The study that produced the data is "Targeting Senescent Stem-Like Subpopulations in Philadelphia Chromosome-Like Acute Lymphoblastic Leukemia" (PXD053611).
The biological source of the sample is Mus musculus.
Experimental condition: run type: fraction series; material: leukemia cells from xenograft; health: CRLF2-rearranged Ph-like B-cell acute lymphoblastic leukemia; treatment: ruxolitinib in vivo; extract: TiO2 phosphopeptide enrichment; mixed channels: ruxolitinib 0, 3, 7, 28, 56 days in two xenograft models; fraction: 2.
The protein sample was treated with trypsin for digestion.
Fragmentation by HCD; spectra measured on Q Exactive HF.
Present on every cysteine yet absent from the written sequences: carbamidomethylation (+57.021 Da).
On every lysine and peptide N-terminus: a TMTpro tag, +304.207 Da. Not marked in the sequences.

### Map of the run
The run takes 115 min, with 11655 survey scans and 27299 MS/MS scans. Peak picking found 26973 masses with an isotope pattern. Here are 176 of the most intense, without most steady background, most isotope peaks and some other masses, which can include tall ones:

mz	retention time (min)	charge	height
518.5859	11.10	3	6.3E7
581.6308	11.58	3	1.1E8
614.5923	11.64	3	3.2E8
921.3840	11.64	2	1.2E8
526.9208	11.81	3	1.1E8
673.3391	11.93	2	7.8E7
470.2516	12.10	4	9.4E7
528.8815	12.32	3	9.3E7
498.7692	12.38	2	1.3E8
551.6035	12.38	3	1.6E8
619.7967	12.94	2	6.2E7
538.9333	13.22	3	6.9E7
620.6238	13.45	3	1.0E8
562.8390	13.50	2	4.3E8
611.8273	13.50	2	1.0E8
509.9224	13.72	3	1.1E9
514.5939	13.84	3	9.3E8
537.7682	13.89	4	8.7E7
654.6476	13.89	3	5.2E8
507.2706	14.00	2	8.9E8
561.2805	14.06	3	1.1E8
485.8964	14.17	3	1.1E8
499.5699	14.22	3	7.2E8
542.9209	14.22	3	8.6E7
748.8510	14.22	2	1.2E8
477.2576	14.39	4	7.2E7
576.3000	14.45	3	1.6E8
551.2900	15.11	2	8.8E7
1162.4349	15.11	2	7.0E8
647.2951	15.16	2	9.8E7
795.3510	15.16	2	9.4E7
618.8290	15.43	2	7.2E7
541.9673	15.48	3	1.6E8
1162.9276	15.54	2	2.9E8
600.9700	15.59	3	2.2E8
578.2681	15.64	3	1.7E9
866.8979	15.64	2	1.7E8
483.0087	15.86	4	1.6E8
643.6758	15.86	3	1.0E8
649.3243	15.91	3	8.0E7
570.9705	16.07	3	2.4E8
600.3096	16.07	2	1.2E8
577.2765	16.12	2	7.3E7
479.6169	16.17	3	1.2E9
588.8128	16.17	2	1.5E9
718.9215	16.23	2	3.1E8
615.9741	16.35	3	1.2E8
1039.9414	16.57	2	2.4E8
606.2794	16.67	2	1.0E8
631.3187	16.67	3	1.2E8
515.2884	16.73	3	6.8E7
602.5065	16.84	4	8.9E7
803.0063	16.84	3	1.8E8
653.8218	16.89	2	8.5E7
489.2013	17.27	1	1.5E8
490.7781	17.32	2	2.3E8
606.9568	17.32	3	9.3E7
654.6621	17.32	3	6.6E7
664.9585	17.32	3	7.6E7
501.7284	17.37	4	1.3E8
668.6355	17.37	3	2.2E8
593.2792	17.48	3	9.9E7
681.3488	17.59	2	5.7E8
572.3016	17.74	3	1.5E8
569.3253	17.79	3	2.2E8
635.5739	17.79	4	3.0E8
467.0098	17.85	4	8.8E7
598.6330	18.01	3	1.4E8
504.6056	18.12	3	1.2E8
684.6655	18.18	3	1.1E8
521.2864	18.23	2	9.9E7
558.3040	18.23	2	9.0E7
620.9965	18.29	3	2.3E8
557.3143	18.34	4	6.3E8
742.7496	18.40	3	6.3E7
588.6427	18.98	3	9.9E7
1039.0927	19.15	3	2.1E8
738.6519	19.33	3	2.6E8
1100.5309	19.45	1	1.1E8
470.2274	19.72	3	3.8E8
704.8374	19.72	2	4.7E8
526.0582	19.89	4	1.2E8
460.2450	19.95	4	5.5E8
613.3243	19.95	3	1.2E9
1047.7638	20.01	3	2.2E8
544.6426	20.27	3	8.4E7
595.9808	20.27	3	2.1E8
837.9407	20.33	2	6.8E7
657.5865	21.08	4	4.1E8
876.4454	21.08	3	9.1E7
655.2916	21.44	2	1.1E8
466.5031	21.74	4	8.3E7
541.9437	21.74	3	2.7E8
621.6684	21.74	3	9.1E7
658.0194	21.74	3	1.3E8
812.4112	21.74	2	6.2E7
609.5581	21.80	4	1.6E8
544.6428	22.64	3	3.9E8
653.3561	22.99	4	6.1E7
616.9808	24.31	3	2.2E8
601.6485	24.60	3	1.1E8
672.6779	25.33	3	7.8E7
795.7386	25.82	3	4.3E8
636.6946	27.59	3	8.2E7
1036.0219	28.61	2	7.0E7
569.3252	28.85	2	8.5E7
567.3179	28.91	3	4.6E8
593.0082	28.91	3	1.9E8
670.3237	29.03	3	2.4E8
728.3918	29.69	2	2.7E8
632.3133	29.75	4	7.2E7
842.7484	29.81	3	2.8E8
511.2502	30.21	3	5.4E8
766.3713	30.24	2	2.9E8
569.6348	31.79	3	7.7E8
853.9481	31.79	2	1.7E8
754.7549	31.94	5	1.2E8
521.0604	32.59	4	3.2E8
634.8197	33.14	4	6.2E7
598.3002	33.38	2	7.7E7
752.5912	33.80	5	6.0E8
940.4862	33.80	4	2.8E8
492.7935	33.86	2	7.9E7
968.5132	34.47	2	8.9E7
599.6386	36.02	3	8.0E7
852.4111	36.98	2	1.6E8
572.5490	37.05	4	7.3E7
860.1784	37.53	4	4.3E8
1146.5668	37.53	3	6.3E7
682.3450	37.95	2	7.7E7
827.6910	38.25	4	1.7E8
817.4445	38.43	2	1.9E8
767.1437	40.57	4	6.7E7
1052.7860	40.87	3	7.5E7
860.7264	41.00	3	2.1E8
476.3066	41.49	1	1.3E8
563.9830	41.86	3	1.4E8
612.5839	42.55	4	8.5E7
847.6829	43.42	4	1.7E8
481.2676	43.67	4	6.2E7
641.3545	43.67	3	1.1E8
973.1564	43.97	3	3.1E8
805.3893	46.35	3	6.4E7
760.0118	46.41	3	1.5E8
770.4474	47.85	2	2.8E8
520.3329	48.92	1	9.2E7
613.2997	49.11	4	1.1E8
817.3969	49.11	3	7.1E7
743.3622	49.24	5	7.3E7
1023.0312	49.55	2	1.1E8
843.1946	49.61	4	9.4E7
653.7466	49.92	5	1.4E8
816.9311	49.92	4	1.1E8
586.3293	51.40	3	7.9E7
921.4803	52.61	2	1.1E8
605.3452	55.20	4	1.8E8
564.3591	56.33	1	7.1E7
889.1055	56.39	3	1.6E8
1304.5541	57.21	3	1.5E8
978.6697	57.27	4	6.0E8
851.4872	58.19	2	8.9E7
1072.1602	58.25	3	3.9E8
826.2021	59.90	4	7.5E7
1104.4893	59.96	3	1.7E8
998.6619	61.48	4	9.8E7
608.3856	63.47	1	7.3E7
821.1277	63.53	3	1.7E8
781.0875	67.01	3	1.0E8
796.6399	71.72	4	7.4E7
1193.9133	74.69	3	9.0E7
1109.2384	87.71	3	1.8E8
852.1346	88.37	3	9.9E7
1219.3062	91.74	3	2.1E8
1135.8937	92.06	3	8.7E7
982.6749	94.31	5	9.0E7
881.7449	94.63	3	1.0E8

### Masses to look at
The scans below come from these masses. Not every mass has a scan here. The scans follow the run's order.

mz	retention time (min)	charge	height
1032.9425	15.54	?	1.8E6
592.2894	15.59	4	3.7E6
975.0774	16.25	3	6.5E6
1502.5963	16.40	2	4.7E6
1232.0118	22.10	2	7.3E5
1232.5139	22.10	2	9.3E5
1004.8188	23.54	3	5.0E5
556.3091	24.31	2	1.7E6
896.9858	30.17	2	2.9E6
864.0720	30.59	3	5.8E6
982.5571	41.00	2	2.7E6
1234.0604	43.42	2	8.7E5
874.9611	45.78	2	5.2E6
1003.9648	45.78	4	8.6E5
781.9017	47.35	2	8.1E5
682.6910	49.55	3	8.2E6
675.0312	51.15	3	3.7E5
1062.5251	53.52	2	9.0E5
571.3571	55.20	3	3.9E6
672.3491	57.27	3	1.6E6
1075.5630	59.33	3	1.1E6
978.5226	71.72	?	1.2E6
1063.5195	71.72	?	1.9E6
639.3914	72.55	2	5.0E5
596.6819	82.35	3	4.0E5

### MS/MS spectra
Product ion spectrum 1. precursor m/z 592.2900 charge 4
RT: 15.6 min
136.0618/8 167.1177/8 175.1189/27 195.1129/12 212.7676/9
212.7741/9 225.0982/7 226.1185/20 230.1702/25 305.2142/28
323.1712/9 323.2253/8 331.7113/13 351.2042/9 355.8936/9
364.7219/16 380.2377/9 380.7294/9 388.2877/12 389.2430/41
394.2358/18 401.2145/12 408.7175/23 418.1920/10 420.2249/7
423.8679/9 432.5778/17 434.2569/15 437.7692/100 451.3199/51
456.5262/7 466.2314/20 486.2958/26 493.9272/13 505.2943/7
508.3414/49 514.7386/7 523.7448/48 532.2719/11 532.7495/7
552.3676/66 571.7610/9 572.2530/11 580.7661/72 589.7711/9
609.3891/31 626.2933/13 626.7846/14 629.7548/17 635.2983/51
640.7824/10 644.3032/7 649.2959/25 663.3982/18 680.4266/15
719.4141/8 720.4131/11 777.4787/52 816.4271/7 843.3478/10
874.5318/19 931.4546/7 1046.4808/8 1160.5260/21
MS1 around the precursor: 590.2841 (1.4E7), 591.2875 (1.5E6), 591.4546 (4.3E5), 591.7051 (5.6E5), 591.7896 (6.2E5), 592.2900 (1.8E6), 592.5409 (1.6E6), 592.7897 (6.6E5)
Peptide: RNGS[+79.9663]DDDNHPPPQTK (99%)
Assignments: int. PP-CO 167.1177, int. PP 195.1129, int. PQ 226.1185, cleaved tag 305.2142, int. PPQ 323.1712, y3-H2O 2+ 331.7113, b4-H3PO4 2+ 351.2042, y4-H2O 2+ 380.2377, y4-NH3 2+ 380.7294, y4 2+ 389.2430, b5-H3PO4 2+ 408.7175, int. PPPQ 420.2249, y5 2+ 437.7692, y1 451.3199, b6-H3PO4 2+ 466.2314, y6 2+ 486.2958, b7-H3PO4 2+ 523.7448, y2 552.3676, b8-H3PO4 2+ 580.7661, b8 2+ 629.7548, b9-H3PO4 2+ 649.2959, y3-NH3 663.3982, y3 680.4266, y4 777.4787, b5-H3PO4 816.4271, y5 874.5318, b6-H3PO4 931.4546, b7-H3PO4 1046.4808, b8-H3PO4 1160.5260

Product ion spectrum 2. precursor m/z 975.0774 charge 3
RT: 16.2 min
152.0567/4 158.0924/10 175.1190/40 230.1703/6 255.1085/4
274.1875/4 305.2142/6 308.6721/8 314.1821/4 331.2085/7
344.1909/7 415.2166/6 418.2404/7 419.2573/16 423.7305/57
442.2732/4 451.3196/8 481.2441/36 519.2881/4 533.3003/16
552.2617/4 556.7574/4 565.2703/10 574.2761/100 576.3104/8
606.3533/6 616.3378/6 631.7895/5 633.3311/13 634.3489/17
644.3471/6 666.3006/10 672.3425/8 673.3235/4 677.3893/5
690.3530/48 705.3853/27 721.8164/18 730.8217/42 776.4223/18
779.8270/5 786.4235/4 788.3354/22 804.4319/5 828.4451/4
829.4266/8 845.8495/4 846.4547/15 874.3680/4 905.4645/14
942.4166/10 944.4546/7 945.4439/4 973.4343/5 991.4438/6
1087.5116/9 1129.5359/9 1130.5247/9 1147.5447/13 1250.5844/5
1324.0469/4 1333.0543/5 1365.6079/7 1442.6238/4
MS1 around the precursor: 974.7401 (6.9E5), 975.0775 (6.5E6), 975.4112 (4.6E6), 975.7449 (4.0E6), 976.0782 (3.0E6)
Peptide: NNTAADTEDEES[+79.9663]DGEDRGGGTSGVR (85%); NNTAADTEEDES[+79.9663]DGEDRGGGTSGVR (15%)
The peaks leave doubt about the order of one residue pair.
Assignments, assuming the first: y1-NH3 158.0924, y1 175.1190, y2 274.1875, cleaved tag 305.2142, y3-NH3 314.1821, y3 331.2085, y9-NH3 2+ 415.2166, y4 418.2404, b1 419.2573, y9 2+ 423.7305, y10 2+ 481.2441, y5 519.2881, b2 533.3003, y12-H2O 2+ 565.2703, y12 2+ 574.2761, y6 576.3104, a3 606.3533, b3-H2O 616.3378, y13 2+ 631.7895, y7 633.3311, b3 634.3489, y14-H3PO4 2+ 666.3006, y8-H2O 672.3425, y8-NH3 673.3235, a4 677.3893, y8 690.3530, b4 705.3853, y15-H3PO4 2+ 730.8217, b5 776.4223, y9-H2O 828.4451, y9-NH3 829.4266, y9 846.4547, parent-H3PO4 3+ 942.4166, y10-NH3 944.4546, y12-H2O 1129.5359, y12-NH3 1130.5247, y12 1147.5447, b10 1365.6079

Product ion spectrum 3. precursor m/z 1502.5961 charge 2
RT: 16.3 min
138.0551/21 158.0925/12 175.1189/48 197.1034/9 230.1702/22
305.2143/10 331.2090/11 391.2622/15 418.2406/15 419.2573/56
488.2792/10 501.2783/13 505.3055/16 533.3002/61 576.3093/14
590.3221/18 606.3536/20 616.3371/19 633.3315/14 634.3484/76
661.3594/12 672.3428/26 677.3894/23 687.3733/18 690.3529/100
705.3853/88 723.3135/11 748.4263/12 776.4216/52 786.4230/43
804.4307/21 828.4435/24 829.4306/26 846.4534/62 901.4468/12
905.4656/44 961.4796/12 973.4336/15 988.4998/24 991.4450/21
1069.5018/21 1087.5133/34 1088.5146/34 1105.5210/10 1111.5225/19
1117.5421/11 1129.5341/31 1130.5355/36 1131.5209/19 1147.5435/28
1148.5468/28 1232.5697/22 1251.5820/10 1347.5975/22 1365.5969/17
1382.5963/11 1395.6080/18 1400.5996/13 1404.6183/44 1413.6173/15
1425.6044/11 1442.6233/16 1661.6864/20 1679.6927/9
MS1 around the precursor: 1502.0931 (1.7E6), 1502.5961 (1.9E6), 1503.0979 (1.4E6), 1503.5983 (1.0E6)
Peptide: NNTAADT[+79.9663]EDEES[+79.9663]DGEDRGGGTSGVR selected as M+1 (98%)
Assignments: y1-NH3 158.0925, y1 175.1189, cleaved tag 305.2143, y3 331.2090, a1 391.2622, y4 418.2406, b1 419.2573, y5-H2O 501.2783, a2 505.3055, b2 533.3002, y6 576.3093, a3 606.3536, b3-H2O 616.3371, y7 633.3315, b3 634.3484, y8-H2O 672.3428, a4 677.3894, b4-H2O 687.3733, y8 690.3529, b4 705.3853, a5 748.4263, b5 776.4216, y9-H2O 828.4435, y9-NH3 829.4306, y9 846.4534, y10 961.4796, y12-H2O 1129.5341, y12-H2O M+1 1130.5355, y12 1147.5435, y12 M+1 1148.5468, b10-H3PO4 1347.5975

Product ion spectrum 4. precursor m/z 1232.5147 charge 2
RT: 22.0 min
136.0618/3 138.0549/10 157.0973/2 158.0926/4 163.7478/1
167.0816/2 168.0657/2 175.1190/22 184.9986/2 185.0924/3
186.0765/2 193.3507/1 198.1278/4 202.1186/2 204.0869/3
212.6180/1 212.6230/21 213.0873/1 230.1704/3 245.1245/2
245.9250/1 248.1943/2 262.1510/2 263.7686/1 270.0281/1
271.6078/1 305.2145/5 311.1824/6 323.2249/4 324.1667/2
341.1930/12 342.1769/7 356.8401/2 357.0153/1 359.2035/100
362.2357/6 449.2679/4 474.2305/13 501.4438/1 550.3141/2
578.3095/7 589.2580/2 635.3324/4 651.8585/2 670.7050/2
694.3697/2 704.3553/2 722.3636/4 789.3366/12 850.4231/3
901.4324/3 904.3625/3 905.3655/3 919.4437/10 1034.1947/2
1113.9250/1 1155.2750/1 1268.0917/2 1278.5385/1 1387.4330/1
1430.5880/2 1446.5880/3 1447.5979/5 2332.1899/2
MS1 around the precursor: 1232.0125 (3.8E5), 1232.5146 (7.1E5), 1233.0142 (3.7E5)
Peptide: GSEGSQS[+79.9663]PGSSVDDAEDDPSR selected as M+1 (98%)
Assignments: int. PS-CO 157.0973, y1-NH3 158.0926, int. PS-H2O 167.0816, y1 175.1190, int. PS 185.0924, int. DP 213.0873, y2-NH3 245.1245, y2 262.1510, cleaved tag 305.2145, y3-H2O 341.1930, y3-NH3 342.1769, y3 359.2035, b1 362.2357, b2 449.2679, y4 474.2305, a3 550.3141, b3 578.3095, y5 589.2580, b4 635.3324, a5 694.3697, b5-H2O 704.3553, b5 722.3636, y7 789.3366, b6 850.4231, y8 904.3625, y8 M+1 905.3655, b7-H3PO4 919.4437, y14 1446.5880, y14 M+1 1447.5979

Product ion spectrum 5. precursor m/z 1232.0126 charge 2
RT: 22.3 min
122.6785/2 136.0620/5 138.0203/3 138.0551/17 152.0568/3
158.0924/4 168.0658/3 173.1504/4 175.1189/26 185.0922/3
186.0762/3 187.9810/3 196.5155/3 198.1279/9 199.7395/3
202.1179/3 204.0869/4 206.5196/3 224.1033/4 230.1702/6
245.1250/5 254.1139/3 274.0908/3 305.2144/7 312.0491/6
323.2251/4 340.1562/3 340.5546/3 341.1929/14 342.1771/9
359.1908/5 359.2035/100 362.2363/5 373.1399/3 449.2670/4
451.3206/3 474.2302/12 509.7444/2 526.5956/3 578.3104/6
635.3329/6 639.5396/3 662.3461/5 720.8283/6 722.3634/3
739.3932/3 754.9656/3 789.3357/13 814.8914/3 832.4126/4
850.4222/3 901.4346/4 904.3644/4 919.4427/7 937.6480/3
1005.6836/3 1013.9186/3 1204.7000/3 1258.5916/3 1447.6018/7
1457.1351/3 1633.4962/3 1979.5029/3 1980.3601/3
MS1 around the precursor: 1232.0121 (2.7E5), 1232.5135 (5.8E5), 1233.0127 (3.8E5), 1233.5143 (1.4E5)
Peptide: GSEGSQS[+79.9663]PGSSVDDAEDDPSR (80%); GSEGSQSPGSS[+79.9663]VDDAEDDPSR (10%); GSEGSQSPGS[+79.9663]SVDDAEDDPSR (10%)
The peaks do not settle the modification site.
Assignments, assuming the first: y1-NH3 158.0924, y1 175.1189, int. PS 185.0922, y2-NH3 245.1250, cleaved tag 305.2144, y3-H2O 341.1929, y3-NH3 342.1771, y3 359.2035, b1 362.2363, b2 449.2670, y4 474.2302, b3 578.3104, b4 635.3329, b5 722.3634, y7 789.3357, b6-H2O 832.4126, b6 850.4222, y8 904.3644, b7-H3PO4 919.4427

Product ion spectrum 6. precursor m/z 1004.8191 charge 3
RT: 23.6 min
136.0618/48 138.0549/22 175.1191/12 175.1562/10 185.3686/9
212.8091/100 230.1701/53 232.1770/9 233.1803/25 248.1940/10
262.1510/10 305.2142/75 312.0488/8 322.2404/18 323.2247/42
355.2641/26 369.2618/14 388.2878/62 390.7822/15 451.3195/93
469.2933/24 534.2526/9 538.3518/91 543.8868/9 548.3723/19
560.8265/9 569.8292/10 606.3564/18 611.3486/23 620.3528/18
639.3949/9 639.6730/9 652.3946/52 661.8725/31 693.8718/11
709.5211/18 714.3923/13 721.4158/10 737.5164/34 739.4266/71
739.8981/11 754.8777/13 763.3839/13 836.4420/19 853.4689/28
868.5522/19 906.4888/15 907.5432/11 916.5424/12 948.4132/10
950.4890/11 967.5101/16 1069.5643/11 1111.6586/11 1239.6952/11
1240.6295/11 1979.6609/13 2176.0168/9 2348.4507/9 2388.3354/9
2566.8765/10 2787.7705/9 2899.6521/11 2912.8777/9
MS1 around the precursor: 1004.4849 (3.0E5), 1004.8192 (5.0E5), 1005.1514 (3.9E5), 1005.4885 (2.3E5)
Peptide: KMS[+79.9663]GGSTM[+15.9949]SSGGGNTNNSNSK selected as M+1 (85%); KMSGGS[+79.9663]TM[+15.9949]SSGGGNTNNSNSK selected as M+1 (10%)
The peaks do not settle the modification site.
Assignments, assuming the first: cleaved tag 305.2142, b1 2+ 369.2618, y1 451.3195, b3-H3PO4 2+ 469.2933, y2 538.3518, b6-H3PO4 2+ 569.8292, b7-H3PO4 2+ 620.3528, y3 652.3946, b8-H3PO4 2+ 693.8718, a1 709.5211, y4-H2O 721.4158, b1 737.5164, y4 739.4266, y5-NH3 836.4420, y5 853.4689, b2 868.5522, y6-NH3 950.4890, y6 967.5101, b7-H3PO4 1239.6952

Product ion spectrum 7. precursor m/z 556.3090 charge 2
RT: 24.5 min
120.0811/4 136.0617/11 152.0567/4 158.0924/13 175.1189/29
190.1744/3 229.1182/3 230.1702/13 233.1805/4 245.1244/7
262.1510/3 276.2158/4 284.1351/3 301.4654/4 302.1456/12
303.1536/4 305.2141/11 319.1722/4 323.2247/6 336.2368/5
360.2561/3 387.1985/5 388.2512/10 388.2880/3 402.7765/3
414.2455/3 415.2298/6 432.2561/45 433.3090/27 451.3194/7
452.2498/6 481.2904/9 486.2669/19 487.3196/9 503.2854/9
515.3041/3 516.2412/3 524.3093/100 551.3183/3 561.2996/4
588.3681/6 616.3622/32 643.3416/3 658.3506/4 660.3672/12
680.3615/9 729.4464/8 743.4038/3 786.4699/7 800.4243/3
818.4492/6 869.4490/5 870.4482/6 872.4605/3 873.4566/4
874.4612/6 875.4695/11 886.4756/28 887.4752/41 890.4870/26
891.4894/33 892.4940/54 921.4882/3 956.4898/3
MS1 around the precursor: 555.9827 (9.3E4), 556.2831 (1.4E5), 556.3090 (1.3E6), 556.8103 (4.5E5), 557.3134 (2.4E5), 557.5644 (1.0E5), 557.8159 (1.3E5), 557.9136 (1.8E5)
Peptide: M[+15.9949]VEIGSR (99%)
Assignments: y1-NH3 158.0924, y1 175.1189, y2-NH3 245.1244, y2 262.1510, y3-NH3 302.1456, cleaved tag 305.2141, y3 319.1722, y4-H2O 414.2455, y4-NH3 415.2298, y4 432.2561, b1 452.2498, b2-CH4SO 487.3196, parent-CH4SO 2+ 524.3093, b2 551.3183, y5 561.2996, b3-CH4SO 616.3622, y6-NH3 643.3416, y6 660.3672, b3 680.3615, b4-CH4SO 729.4464, b5-CH4SO 786.4699

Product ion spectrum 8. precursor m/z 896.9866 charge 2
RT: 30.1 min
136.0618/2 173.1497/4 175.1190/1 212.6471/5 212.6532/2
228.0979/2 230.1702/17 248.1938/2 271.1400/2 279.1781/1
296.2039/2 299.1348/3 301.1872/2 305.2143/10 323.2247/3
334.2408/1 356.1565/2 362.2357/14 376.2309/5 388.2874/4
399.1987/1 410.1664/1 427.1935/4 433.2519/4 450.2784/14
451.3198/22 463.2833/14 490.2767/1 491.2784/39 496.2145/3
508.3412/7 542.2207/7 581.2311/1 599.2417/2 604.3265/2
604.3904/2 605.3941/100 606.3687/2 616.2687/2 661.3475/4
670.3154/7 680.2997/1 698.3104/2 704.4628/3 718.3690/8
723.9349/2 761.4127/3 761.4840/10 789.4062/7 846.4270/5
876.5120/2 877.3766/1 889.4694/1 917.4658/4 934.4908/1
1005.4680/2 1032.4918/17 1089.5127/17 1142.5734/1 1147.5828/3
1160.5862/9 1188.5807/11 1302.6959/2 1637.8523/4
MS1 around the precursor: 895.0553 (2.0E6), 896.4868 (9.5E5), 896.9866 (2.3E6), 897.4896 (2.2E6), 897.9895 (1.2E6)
Peptide: GEP[+15.9949]GGAGADGVPGK (90%)
Assignments: int. P[+15.9949]GG 228.0979, int. P[+15.9949]GGA 299.1348, cleaved tag 305.2143, a1 334.2408, int. P[+15.9949]GGAG 356.1565, b1 362.2357, int. P[+15.9949]GGAGA 427.1935, y1 451.3198, a2 463.2833, b2 491.2784, y2 508.3412, b3 604.3265, y3 605.3941, b4 661.3475, y4 704.4628, b5 718.3690, a6 761.4127, y5 761.4840, b6 789.4062, b7 846.4270, y6 876.5120, a8 889.4694, b8 917.4658, b9 1032.4918, b10 1089.5127, a11 1160.5862, b11 1188.5807, y12 1302.6959

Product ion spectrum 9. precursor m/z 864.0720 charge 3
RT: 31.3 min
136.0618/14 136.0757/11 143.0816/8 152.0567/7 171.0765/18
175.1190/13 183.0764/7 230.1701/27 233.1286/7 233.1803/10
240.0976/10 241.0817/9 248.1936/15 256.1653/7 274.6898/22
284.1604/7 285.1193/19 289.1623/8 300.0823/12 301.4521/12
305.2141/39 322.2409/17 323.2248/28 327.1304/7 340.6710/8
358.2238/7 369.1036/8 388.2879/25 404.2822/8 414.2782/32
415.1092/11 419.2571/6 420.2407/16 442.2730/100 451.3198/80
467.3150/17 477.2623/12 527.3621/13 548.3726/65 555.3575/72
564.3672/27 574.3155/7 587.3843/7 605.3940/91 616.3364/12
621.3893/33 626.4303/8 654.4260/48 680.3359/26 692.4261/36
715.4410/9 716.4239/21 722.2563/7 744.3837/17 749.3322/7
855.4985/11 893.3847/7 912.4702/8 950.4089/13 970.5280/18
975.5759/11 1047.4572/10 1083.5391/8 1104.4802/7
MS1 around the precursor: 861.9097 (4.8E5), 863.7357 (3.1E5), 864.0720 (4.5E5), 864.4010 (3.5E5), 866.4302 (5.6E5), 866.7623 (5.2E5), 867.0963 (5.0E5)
Peptide: HIVSNDS[+79.9663]SDSDDEAQGPK selected as M+1 (35%); HIVSNDSS[+79.9663]DSDDEAQGPK selected as M+1 (30%); HIVSNDSSDS[+79.9663]DDEAQGPK selected as M+1 (25%)
The peaks do not settle the modification site.
Assignments, assuming the first: y2 2+ 274.6898, cleaved tag 305.2141, a1 414.2782, b1 442.2730, y1 451.3198, a2 527.3621, y2 548.3726, b2 555.3575, y3-H2O 587.3843, y3 605.3940, a3 626.4303, b3 654.4260, y4-H2O 715.4410, y4-NH3 716.4239, b5 855.4985, b6 970.5280

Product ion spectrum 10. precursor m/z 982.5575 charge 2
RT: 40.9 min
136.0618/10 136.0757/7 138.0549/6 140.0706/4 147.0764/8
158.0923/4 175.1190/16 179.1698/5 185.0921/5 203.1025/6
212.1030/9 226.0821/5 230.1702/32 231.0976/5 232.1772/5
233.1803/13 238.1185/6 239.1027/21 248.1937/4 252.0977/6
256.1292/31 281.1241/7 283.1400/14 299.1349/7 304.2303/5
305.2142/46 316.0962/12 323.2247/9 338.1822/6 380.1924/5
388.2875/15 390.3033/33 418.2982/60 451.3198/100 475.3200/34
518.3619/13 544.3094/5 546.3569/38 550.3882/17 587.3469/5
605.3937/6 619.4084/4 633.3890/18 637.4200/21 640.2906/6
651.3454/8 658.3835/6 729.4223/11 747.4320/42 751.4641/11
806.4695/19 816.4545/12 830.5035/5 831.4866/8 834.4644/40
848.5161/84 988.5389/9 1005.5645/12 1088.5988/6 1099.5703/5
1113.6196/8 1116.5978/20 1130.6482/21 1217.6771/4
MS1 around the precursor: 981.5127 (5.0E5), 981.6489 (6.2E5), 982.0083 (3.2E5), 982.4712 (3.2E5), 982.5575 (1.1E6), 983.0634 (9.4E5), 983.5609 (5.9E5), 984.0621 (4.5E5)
Peptide: LGASNSPGQPNSVK (99%)
Assignments: int. SP 185.0921, int. PN 212.1030, int. NSP-H2O 281.1241, int. PGQ 283.1400, int. NSP 299.1349, cleaved tag 305.2142, int. PGQP 380.1924, a1 390.3033, b1 418.2982, y1 451.3198, b2 475.3200, a3 518.3619, b3 546.3569, y2 550.3882, a4 605.3937, y3-H2O 619.4084, b4 633.3890, y3 637.4200, b5-H2O 729.4223, b5 747.4320, y4 751.4641, a6 806.4695, b6-H2O 816.4545, y5-H2O 830.5035, y5-NH3 831.4866, b6 834.4644, y5 848.5161, b8 988.5389, a9 1088.5988, b9-NH3 1099.5703, y8-NH3 1113.6196, b9 1116.5978, y8 1130.6482, y9 1217.6771

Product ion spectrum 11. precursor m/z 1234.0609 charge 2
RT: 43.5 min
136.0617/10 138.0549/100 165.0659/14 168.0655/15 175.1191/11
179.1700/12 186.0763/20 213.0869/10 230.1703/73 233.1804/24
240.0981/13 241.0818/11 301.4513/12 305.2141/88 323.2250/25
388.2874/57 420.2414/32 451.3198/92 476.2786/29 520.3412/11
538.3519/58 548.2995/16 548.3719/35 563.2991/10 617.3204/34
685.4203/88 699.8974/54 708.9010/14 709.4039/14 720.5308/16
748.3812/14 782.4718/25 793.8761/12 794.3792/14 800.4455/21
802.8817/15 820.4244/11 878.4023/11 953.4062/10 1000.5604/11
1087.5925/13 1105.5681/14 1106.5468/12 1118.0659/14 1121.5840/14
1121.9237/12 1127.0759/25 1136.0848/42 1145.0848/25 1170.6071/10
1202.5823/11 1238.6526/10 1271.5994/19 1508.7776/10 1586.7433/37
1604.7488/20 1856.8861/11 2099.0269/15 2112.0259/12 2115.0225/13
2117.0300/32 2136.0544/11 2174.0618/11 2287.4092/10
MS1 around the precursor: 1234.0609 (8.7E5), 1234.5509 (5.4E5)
Peptide: GNGS[+79.9663]GGS[+79.9663]RENSTVDFSK (50%); GNGS[+79.9663]GGSRENS[+79.9663]TVDFSK (30%); GNGSGGS[+79.9663]RENS[+79.9663]TVDFSK (10%)
The peaks do not settle the modification site.
Assignments, assuming the first: cleaved tag 305.2141, y1 451.3198, b2 476.2786, y2-H2O 520.3412, y2 538.3519, y3 685.4203, y4 800.4455, y6 1000.5604, y7 1087.5925

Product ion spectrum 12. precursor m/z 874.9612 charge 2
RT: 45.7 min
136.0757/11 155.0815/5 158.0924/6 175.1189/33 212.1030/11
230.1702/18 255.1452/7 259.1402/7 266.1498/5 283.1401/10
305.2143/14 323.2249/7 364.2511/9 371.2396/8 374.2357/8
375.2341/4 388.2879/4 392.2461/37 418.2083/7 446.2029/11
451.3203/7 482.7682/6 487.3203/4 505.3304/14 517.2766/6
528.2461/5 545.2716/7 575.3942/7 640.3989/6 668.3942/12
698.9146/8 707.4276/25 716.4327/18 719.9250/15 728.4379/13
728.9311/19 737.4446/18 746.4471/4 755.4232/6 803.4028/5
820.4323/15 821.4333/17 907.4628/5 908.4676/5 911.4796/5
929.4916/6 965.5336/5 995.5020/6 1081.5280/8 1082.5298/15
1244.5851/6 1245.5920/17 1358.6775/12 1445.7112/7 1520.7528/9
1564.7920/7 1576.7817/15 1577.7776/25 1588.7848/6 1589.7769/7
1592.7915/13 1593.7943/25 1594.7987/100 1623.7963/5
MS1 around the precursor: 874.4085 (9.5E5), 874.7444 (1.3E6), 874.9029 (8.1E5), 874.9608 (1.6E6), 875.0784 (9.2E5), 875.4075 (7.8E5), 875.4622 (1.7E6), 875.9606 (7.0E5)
Peptide: SLYSSSPGGAYVTR (99%)
Assignments: immonium Y 136.0757, y1-NH3 158.0924, y1 175.1189, int. PGG 212.1030, y2-NH3 259.1402, int. PGGA 283.1401, cleaved tag 305.2143, a1 364.2511, y3 375.2341, b1 392.2461, int. PGGAY 446.2029, b2-H2O 487.3203, b2 505.3304, int. PGGAYV 545.2716, a3 640.3989, b3 668.3942, b4 755.4232, y8-NH3 803.4028, y8 820.4323, y9 907.4628, y9 M+1 908.4676, b6-H2O 911.4796, b6 929.4916, y11 1081.5280, y12 1244.5851

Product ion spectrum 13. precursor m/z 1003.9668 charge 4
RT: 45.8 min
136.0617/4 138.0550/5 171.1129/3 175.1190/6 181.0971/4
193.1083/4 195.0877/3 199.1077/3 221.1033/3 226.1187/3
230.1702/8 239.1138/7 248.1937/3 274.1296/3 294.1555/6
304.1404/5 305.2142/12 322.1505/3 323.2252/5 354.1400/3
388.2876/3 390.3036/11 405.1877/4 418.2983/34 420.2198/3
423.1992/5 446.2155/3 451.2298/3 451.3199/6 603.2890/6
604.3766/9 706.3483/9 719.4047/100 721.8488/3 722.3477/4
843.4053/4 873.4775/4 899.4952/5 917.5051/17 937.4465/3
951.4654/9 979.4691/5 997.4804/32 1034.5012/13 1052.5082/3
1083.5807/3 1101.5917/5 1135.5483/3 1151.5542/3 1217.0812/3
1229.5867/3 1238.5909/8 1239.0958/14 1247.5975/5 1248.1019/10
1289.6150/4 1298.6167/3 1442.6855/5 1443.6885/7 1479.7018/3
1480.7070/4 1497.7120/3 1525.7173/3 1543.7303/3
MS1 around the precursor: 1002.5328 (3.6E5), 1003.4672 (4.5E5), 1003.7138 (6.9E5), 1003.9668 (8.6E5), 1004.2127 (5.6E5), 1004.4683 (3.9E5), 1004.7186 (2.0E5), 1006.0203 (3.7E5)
Peptide: IWDPTPSHT[+79.9663]PAGAATPGRGDTPGHAT[+79.9663]PGHGGATSSAR selected as M+2 (65%); IWDPTPSHTPAGAAT[+79.9663]PGRGDTPGHAT[+79.9663]PGHGGATSSAR selected as M+2 (15%); IWDPTPSHTPAGAATPGRGDT[+79.9663]PGHAT[+79.9663]PGHGGATSSAR selected as M+2 (5%)
The peaks do not settle the modification site.
Assignments, assuming the first: int. PT-CO 171.1129, y1 175.1190, int. PT-H2O 181.0971, int. GH 195.0877, int. PT 199.1077, int. PAG 226.1187, int. PSH-H2O 304.1404, cleaved tag 305.2142, int. PSH 322.1505, a1 390.3036, b1 418.2983, y4 420.2198, int. TPSH 423.1992, b2 604.3766, y8 706.3483, b3 719.4047, y16-H3PO4 2+ 721.8488, y16-H3PO4 2+ M+1 722.3477, y9 843.4053, b5-H2O 899.4952, b5 917.5051, y11-H2O 979.4691, y11 997.4804, b7-H2O 1083.5807, b7 1101.5917, y13-H3PO4 1151.5542, y28-H3PO4 2+ 1247.5975, y28-H3PO4 2+ M+1 1248.1019, y16-H3PO4 1442.6855, y16-H3PO4 M+1 1443.6885, y17-H3PO4 1543.7303

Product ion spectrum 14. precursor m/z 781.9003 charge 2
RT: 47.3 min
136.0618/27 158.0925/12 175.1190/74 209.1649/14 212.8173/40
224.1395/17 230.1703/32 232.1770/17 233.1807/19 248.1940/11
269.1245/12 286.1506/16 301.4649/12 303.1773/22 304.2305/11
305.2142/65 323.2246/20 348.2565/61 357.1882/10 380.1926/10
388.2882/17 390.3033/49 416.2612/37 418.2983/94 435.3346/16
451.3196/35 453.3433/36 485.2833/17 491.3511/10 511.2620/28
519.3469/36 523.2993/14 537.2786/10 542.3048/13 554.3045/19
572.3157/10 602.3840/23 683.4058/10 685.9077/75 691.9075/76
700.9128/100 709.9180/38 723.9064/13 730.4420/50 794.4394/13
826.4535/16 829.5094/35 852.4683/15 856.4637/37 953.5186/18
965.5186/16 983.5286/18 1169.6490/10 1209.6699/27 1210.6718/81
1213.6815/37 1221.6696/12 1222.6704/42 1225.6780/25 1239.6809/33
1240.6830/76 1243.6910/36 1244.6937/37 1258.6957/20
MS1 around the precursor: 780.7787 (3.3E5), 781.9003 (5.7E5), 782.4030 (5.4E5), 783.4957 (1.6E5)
Peptide: LTM[+15.9949]QVSS[+79.9663]LQR (85%); LTM[+15.9949]QVS[+79.9663]SLQR (10%)
The peaks do not settle the modification site.
Assignments, assuming the first: y1-NH3 158.0925, y1 175.1190, y2-NH3 286.1506, y2 303.1773, cleaved tag 305.2142, a1 390.3033, y3 416.2612, b1 418.2983, y4-H3PO4 485.2833, a2 491.3511, b2 519.3469, y5-H3PO4 572.3157, b3-CH4SO 602.3840, b4-CH4SO 730.4420, b4 794.4394, b5-CH4SO 829.5094

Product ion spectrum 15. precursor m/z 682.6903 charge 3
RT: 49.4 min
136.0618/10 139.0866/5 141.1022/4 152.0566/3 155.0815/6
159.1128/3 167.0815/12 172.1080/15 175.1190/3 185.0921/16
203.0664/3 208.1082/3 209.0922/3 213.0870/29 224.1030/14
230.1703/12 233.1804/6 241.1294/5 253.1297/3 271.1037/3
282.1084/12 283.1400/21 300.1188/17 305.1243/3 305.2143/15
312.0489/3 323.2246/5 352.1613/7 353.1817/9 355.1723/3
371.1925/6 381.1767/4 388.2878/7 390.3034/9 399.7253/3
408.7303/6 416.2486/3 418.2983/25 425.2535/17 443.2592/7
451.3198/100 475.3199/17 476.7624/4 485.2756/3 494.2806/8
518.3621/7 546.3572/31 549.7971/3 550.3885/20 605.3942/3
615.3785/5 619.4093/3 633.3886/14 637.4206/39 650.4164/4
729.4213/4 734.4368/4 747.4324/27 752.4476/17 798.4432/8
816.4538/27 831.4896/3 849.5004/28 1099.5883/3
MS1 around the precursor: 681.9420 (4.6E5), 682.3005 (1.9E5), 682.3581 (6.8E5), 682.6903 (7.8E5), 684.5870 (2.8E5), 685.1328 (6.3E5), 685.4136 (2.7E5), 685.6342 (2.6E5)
Peptide: LGASNS[+79.9663]PGQPNSVK selected as M+2 (55%); LGASNSPGQPN[+0.9840]S[+79.9663]VK selected as M+1 (25%)
Assignments, assuming the first: int. PG 155.0815, int. PGQ 283.1400, cleaved tag 305.2143, a1 390.3034, y5-NH3 2+ 416.2486, b1 418.2983, y1 451.3198, b2 475.3199, a3 518.3621, b3 546.3572, y2 550.3885, a4 605.3942, b4-H2O 615.3785, y3-H2O 619.4093, b4 633.3886, y3 637.4206, b5-H2O 729.4213, y4-NH3 734.4368, b5 747.4324, b6-H3PO4 816.4538, y5-NH3 831.4896

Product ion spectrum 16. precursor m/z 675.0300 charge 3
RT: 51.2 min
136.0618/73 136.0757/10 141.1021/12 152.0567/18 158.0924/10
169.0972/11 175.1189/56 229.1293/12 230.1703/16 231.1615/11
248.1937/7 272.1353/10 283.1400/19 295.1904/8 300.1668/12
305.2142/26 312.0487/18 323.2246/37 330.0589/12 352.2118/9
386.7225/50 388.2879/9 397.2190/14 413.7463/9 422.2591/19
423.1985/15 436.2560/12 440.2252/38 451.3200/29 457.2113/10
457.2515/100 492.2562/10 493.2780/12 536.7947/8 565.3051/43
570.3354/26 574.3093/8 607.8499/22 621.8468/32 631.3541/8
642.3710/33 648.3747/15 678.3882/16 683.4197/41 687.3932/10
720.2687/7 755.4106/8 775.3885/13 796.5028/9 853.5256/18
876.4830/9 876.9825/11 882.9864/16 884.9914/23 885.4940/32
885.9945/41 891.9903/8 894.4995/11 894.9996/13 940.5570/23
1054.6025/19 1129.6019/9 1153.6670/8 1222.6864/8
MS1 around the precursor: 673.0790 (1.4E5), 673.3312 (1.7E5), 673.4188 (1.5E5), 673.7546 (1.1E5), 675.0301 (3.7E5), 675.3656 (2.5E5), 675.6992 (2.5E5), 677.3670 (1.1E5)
Peptide: RQNS[+79.9663]VNSGILLPANR (99%)
Assignments: int. PA-CO 141.1021, y1-NH3 158.0924, int. PA 169.0972, y1 175.1189, y4 2+ 229.1293, b1 2+ 231.1615, y2-NH3 272.1353, int. PAN 283.1400, b2 2+ 295.1904, cleaved tag 305.2142, b3 2+ 352.2118, b4-H3PO4 2+ 386.7225, b5-H3PO4 2+ 436.2560, y4-NH3 440.2252, y4 457.2515, b6-H3PO4 2+ 493.2780, b7-H3PO4 2+ 536.7947, b8-H3PO4 2+ 565.3051, y5 570.3354, b9-H3PO4 2+ 621.8468, parent-H3PO4 3+ 642.3710, b10-H3PO4 2+ 678.3882, y6 683.4197, y7 796.5028, y8 853.5256, y9 940.5570, y10 1054.6025, b8-H3PO4 1129.6019, y11 1153.6670, y12-H3PO4 1222.6864

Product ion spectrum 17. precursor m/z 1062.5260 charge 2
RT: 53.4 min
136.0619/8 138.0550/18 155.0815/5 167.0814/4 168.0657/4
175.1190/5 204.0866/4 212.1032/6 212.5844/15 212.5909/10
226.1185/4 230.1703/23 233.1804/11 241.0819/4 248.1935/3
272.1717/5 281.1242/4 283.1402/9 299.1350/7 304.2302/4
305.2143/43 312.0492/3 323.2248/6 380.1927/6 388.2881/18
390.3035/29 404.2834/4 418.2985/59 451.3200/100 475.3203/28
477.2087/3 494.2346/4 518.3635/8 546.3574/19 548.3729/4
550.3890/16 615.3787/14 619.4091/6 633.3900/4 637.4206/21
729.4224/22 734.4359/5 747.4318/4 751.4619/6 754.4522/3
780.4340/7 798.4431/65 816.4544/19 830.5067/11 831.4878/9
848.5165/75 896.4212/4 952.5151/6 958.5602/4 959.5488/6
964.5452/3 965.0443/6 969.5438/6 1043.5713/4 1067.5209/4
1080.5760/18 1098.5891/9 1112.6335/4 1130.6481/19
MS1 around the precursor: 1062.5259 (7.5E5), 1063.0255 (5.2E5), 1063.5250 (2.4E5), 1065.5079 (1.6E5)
Compared with scan 10, the neutral mass is about 159.94 Da heavier. Recurring here: that scan's b2, b3, y1, y2, y3, y4, y5 and y8.
Peptide: LGAS[+79.9663]NS[+79.9663]PGQPNSVK (99%)
Assignments: int. PG 155.0815, int. PN 212.1032, int. QP 226.1185, int. PNS-H2O 281.1242, int. PGQ 283.1402, int. PNS 299.1350, cleaved tag 305.2143, int. PGQP 380.1927, a1 390.3035, b1 418.2985, y1 451.3200, b2 475.3203, int. PGQPN 494.2346, a3 518.3635, b3 546.3574, y2 550.3890, b4-H3PO4 615.3787, y3-H2O 619.4091, y3 637.4206, b5-H3PO4 729.4224, y4-NH3 734.4359, y4 751.4619, y5-H2O 830.5067, y5-NH3 831.4878, y5 848.5165, b6-H3PO4 896.4212, y6-H2O 958.5602, y6-NH3 959.5488, y8-H2O 1112.6335, y8 1130.6481

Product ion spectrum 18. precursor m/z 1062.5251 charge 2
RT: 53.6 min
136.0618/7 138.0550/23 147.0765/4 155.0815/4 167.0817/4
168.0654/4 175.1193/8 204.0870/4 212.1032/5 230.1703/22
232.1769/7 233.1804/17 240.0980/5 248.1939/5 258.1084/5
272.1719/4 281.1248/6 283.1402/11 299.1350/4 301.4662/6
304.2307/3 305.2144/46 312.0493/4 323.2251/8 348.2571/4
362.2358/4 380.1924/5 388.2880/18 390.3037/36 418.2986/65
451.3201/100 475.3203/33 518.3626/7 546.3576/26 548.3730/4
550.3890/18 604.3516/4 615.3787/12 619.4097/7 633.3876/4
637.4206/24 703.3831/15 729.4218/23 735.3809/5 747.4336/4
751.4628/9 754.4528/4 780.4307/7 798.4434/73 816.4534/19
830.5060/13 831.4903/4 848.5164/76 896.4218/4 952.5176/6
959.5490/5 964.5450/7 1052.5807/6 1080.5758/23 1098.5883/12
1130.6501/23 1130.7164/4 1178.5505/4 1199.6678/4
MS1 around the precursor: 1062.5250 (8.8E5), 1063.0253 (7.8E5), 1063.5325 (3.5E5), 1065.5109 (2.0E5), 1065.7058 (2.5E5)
Same precursor as scan 17 and at about the same time. Recurring here: that scan's b2, b3, y1, y2, y3, y4, y5 and y8.
Peptide: LGAS[+79.9663]NS[+79.9663]PGQPNSVK (99%)
Assignments: int. PG 155.0815, int. PN 212.1032, int. PNS-H2O 281.1248, int. PGQ 283.1402, int. PNS 299.1350, cleaved tag 305.2144, int. PGQP 380.1924, a1 390.3037, b1 418.2986, y1 451.3201, b2 475.3203, a3 518.3626, b3 546.3576, y2 550.3890, b4-H3PO4 615.3787, y3-H2O 619.4097, y3 637.4206, b5-H3PO4 729.4218, y4 751.4628, y5-H2O 830.5060, y5-NH3 831.4903, y5 848.5164, b6-H3PO4 896.4218, y6-NH3 959.5490, y8 1130.6501, b9-H3PO4 1178.5505, y9-H3PO4 1199.6678

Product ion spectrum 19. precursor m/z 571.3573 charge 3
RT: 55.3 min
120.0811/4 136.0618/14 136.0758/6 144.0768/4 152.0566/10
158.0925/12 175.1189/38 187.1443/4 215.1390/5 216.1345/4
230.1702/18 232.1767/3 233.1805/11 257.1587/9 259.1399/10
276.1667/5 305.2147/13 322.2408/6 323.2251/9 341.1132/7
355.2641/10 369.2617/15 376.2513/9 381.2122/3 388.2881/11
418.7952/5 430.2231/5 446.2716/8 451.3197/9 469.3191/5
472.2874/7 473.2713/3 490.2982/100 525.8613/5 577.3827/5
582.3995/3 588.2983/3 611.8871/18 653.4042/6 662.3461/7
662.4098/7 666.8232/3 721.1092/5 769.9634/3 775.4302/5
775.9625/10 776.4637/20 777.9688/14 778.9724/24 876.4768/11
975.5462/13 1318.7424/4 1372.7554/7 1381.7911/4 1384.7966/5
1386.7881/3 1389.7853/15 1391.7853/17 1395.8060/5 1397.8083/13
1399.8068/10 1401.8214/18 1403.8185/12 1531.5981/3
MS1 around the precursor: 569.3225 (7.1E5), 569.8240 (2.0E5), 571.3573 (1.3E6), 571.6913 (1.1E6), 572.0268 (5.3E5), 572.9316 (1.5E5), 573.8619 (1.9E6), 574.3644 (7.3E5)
Peptide: KVTLGDTLTR (99%)
Assignments: y1-NH3 158.0925, y1 175.1189, int. TL-CO 187.1443, int. TL 215.1390, y2-NH3 259.1399, y2 276.1667, cleaved tag 305.2147, b1 2+ 369.2617, b2 2+ 418.7952, b3 2+ 469.3191, y4-H2O 472.2874, y4-NH3 473.2713, y4 490.2982, b4 2+ 525.8613, y5-NH3 588.2983, b6 2+ 611.8871, b7-H2O 2+ 653.4042, y6 662.3461, b7 2+ 662.4098, y7 775.4302, y8 876.4768, y9 975.5462

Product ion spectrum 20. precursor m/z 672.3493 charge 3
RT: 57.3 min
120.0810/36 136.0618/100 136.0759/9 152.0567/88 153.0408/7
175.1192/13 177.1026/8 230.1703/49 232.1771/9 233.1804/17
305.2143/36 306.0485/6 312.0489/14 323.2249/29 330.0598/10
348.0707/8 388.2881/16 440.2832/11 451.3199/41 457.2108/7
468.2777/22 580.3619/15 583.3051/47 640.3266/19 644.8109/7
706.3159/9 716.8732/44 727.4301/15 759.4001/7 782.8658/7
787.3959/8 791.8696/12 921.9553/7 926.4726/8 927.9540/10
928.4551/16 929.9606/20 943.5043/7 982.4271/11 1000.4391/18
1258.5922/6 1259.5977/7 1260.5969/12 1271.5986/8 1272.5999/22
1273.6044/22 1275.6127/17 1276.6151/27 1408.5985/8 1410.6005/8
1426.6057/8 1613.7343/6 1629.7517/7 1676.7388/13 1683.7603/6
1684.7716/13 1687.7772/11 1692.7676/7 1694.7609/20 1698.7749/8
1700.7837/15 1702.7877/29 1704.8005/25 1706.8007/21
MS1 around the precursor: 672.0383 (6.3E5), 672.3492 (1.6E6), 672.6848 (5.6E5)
Peptide: YDGFRESEFEK (99%)
Assignments: immonium F 120.0810, immonium Y 136.0759, cleaved tag 305.2143, a1 440.2832, y1 451.3199, b1 468.2777, y2 580.3619, b2 583.3051, b3 640.3266, b8 2+ 644.8109, y9 2+ 716.8732, y3 727.4301, a4 759.4001, b10 2+ 782.8658, b4 787.3959, b5-NH3 926.4726, b5 943.5043

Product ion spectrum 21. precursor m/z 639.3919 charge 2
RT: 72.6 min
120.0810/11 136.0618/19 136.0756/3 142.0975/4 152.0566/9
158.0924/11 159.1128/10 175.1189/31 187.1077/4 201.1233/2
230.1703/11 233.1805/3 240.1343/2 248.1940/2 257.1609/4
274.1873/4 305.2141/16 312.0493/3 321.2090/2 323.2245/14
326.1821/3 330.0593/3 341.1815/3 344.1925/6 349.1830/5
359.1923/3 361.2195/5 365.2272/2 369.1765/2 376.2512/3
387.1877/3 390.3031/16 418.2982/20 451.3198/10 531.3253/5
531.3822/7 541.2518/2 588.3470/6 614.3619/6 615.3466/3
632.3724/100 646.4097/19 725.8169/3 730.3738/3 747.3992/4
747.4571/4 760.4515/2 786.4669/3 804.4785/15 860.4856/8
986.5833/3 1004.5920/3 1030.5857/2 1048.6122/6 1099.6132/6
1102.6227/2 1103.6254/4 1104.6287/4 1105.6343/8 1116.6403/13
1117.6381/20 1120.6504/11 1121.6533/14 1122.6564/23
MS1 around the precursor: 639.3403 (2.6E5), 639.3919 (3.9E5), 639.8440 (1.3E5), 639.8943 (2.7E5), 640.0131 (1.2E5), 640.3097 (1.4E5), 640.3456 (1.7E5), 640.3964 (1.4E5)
Peptide: ILDTGISVR (99%)
Assignments: y1-NH3 158.0924, int. SV-CO 159.1128, y1 175.1189, int. SV 187.1077, int. IS 201.1233, y2-NH3 257.1609, y2 274.1873, cleaved tag 305.2141, y3-NH3 344.1925, int. TGIS 359.1923, y3 361.2195, int. LDTG 387.1877, a1 390.3031, b1 418.2982, y5 531.3253, b2 531.3822, y6-H2O 614.3619, y6-NH3 615.3466, y6 632.3724, b3 646.4097, y7-NH3 730.3738, y7 747.3992, b4 747.4571, b5-H2O 786.4669, b5 804.4785, y8 860.4856, b7-H2O 986.5833, b7 1004.5920

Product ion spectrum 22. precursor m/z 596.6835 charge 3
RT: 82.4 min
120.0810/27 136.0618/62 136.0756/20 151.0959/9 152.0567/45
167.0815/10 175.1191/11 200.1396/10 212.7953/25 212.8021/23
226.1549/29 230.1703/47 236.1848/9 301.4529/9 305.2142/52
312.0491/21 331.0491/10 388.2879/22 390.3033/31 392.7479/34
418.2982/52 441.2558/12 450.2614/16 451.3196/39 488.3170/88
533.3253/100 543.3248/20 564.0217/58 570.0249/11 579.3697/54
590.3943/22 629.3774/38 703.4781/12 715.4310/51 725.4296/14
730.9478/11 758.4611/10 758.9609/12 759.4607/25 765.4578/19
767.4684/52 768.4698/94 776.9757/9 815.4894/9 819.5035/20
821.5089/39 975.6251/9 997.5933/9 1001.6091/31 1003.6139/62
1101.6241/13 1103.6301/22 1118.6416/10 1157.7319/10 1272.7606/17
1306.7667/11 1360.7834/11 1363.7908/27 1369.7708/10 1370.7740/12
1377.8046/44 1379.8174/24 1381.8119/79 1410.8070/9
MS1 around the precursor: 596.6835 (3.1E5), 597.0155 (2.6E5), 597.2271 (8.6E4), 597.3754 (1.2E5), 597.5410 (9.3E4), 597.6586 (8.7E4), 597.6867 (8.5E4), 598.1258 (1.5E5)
Peptide: IDIS[+79.9663]PSALRK (90%)
Assignments: cleaved tag 305.2142, a1 390.3033, b1 418.2982, y1 451.3196, y6 2+ 488.3170, b2 533.3253, parent-H3PO4 3+ 564.0217, y8-H3PO4 2+ 579.3697, y2-NH3 590.3943, y3-NH3 703.4781, b4-H3PO4 715.4310, y6 975.6251, y8-H3PO4 1157.7319, y9-H3PO4 1272.7606

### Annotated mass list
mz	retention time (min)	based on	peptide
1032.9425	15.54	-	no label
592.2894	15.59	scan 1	RNGS[+79.9663]DDDNHPPPQTK
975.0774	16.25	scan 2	NNTAADTEDEES[+79.9663]DGEDRGGGTSGVR
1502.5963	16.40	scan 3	NNTAADT[+79.9663]EDEES[+79.9663]DGEDRGGGTSGVR selected as M+1
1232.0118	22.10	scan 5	GSEGSQS[+79.9663]PGSSVDDAEDDPSR (site uncertain)
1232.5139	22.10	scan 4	GSEGSQS[+79.9663]PGSSVDDAEDDPSR selected as M+1
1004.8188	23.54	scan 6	KMS[+79.9663]GGSTM[+15.9949]SSGGGNTNNSNSK selected as M+1 (site uncertain)
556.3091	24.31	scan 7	M[+15.9949]VEIGSR
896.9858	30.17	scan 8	GEP[+15.9949]GGAGADGVPGK
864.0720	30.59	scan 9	HIVSNDS[+79.9663]SDSDDEAQGPK selected as M+1 (site uncertain)
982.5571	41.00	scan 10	LGASNSPGQPNSVK
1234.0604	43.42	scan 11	GNGS[+79.9663]GGS[+79.9663]RENSTVDFSK (site uncertain)
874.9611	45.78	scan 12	SLYSSSPGGAYVTR
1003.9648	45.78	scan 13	IWDPTPSHT[+79.9663]PAGAATPGRGDTPGHAT[+79.9663]PGHGGATSSAR selected as M+2 (site uncertain)
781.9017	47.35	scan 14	LTM[+15.9949]QVSS[+79.9663]LQR (site uncertain)
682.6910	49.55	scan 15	LGASNS[+79.9663]PGQPNSVK selected as M+2 (uncertain)
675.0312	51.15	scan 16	RQNS[+79.9663]VNSGILLPANR
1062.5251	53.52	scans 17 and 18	LGAS[+79.9663]NS[+79.9663]PGQPNSVK
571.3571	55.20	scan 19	KVTLGDTLTR
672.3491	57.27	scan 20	YDGFRESEFEK
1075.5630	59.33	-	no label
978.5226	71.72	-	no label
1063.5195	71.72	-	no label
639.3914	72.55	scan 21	ILDTGISVR
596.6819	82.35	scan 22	IDIS[+79.9663]PSALRK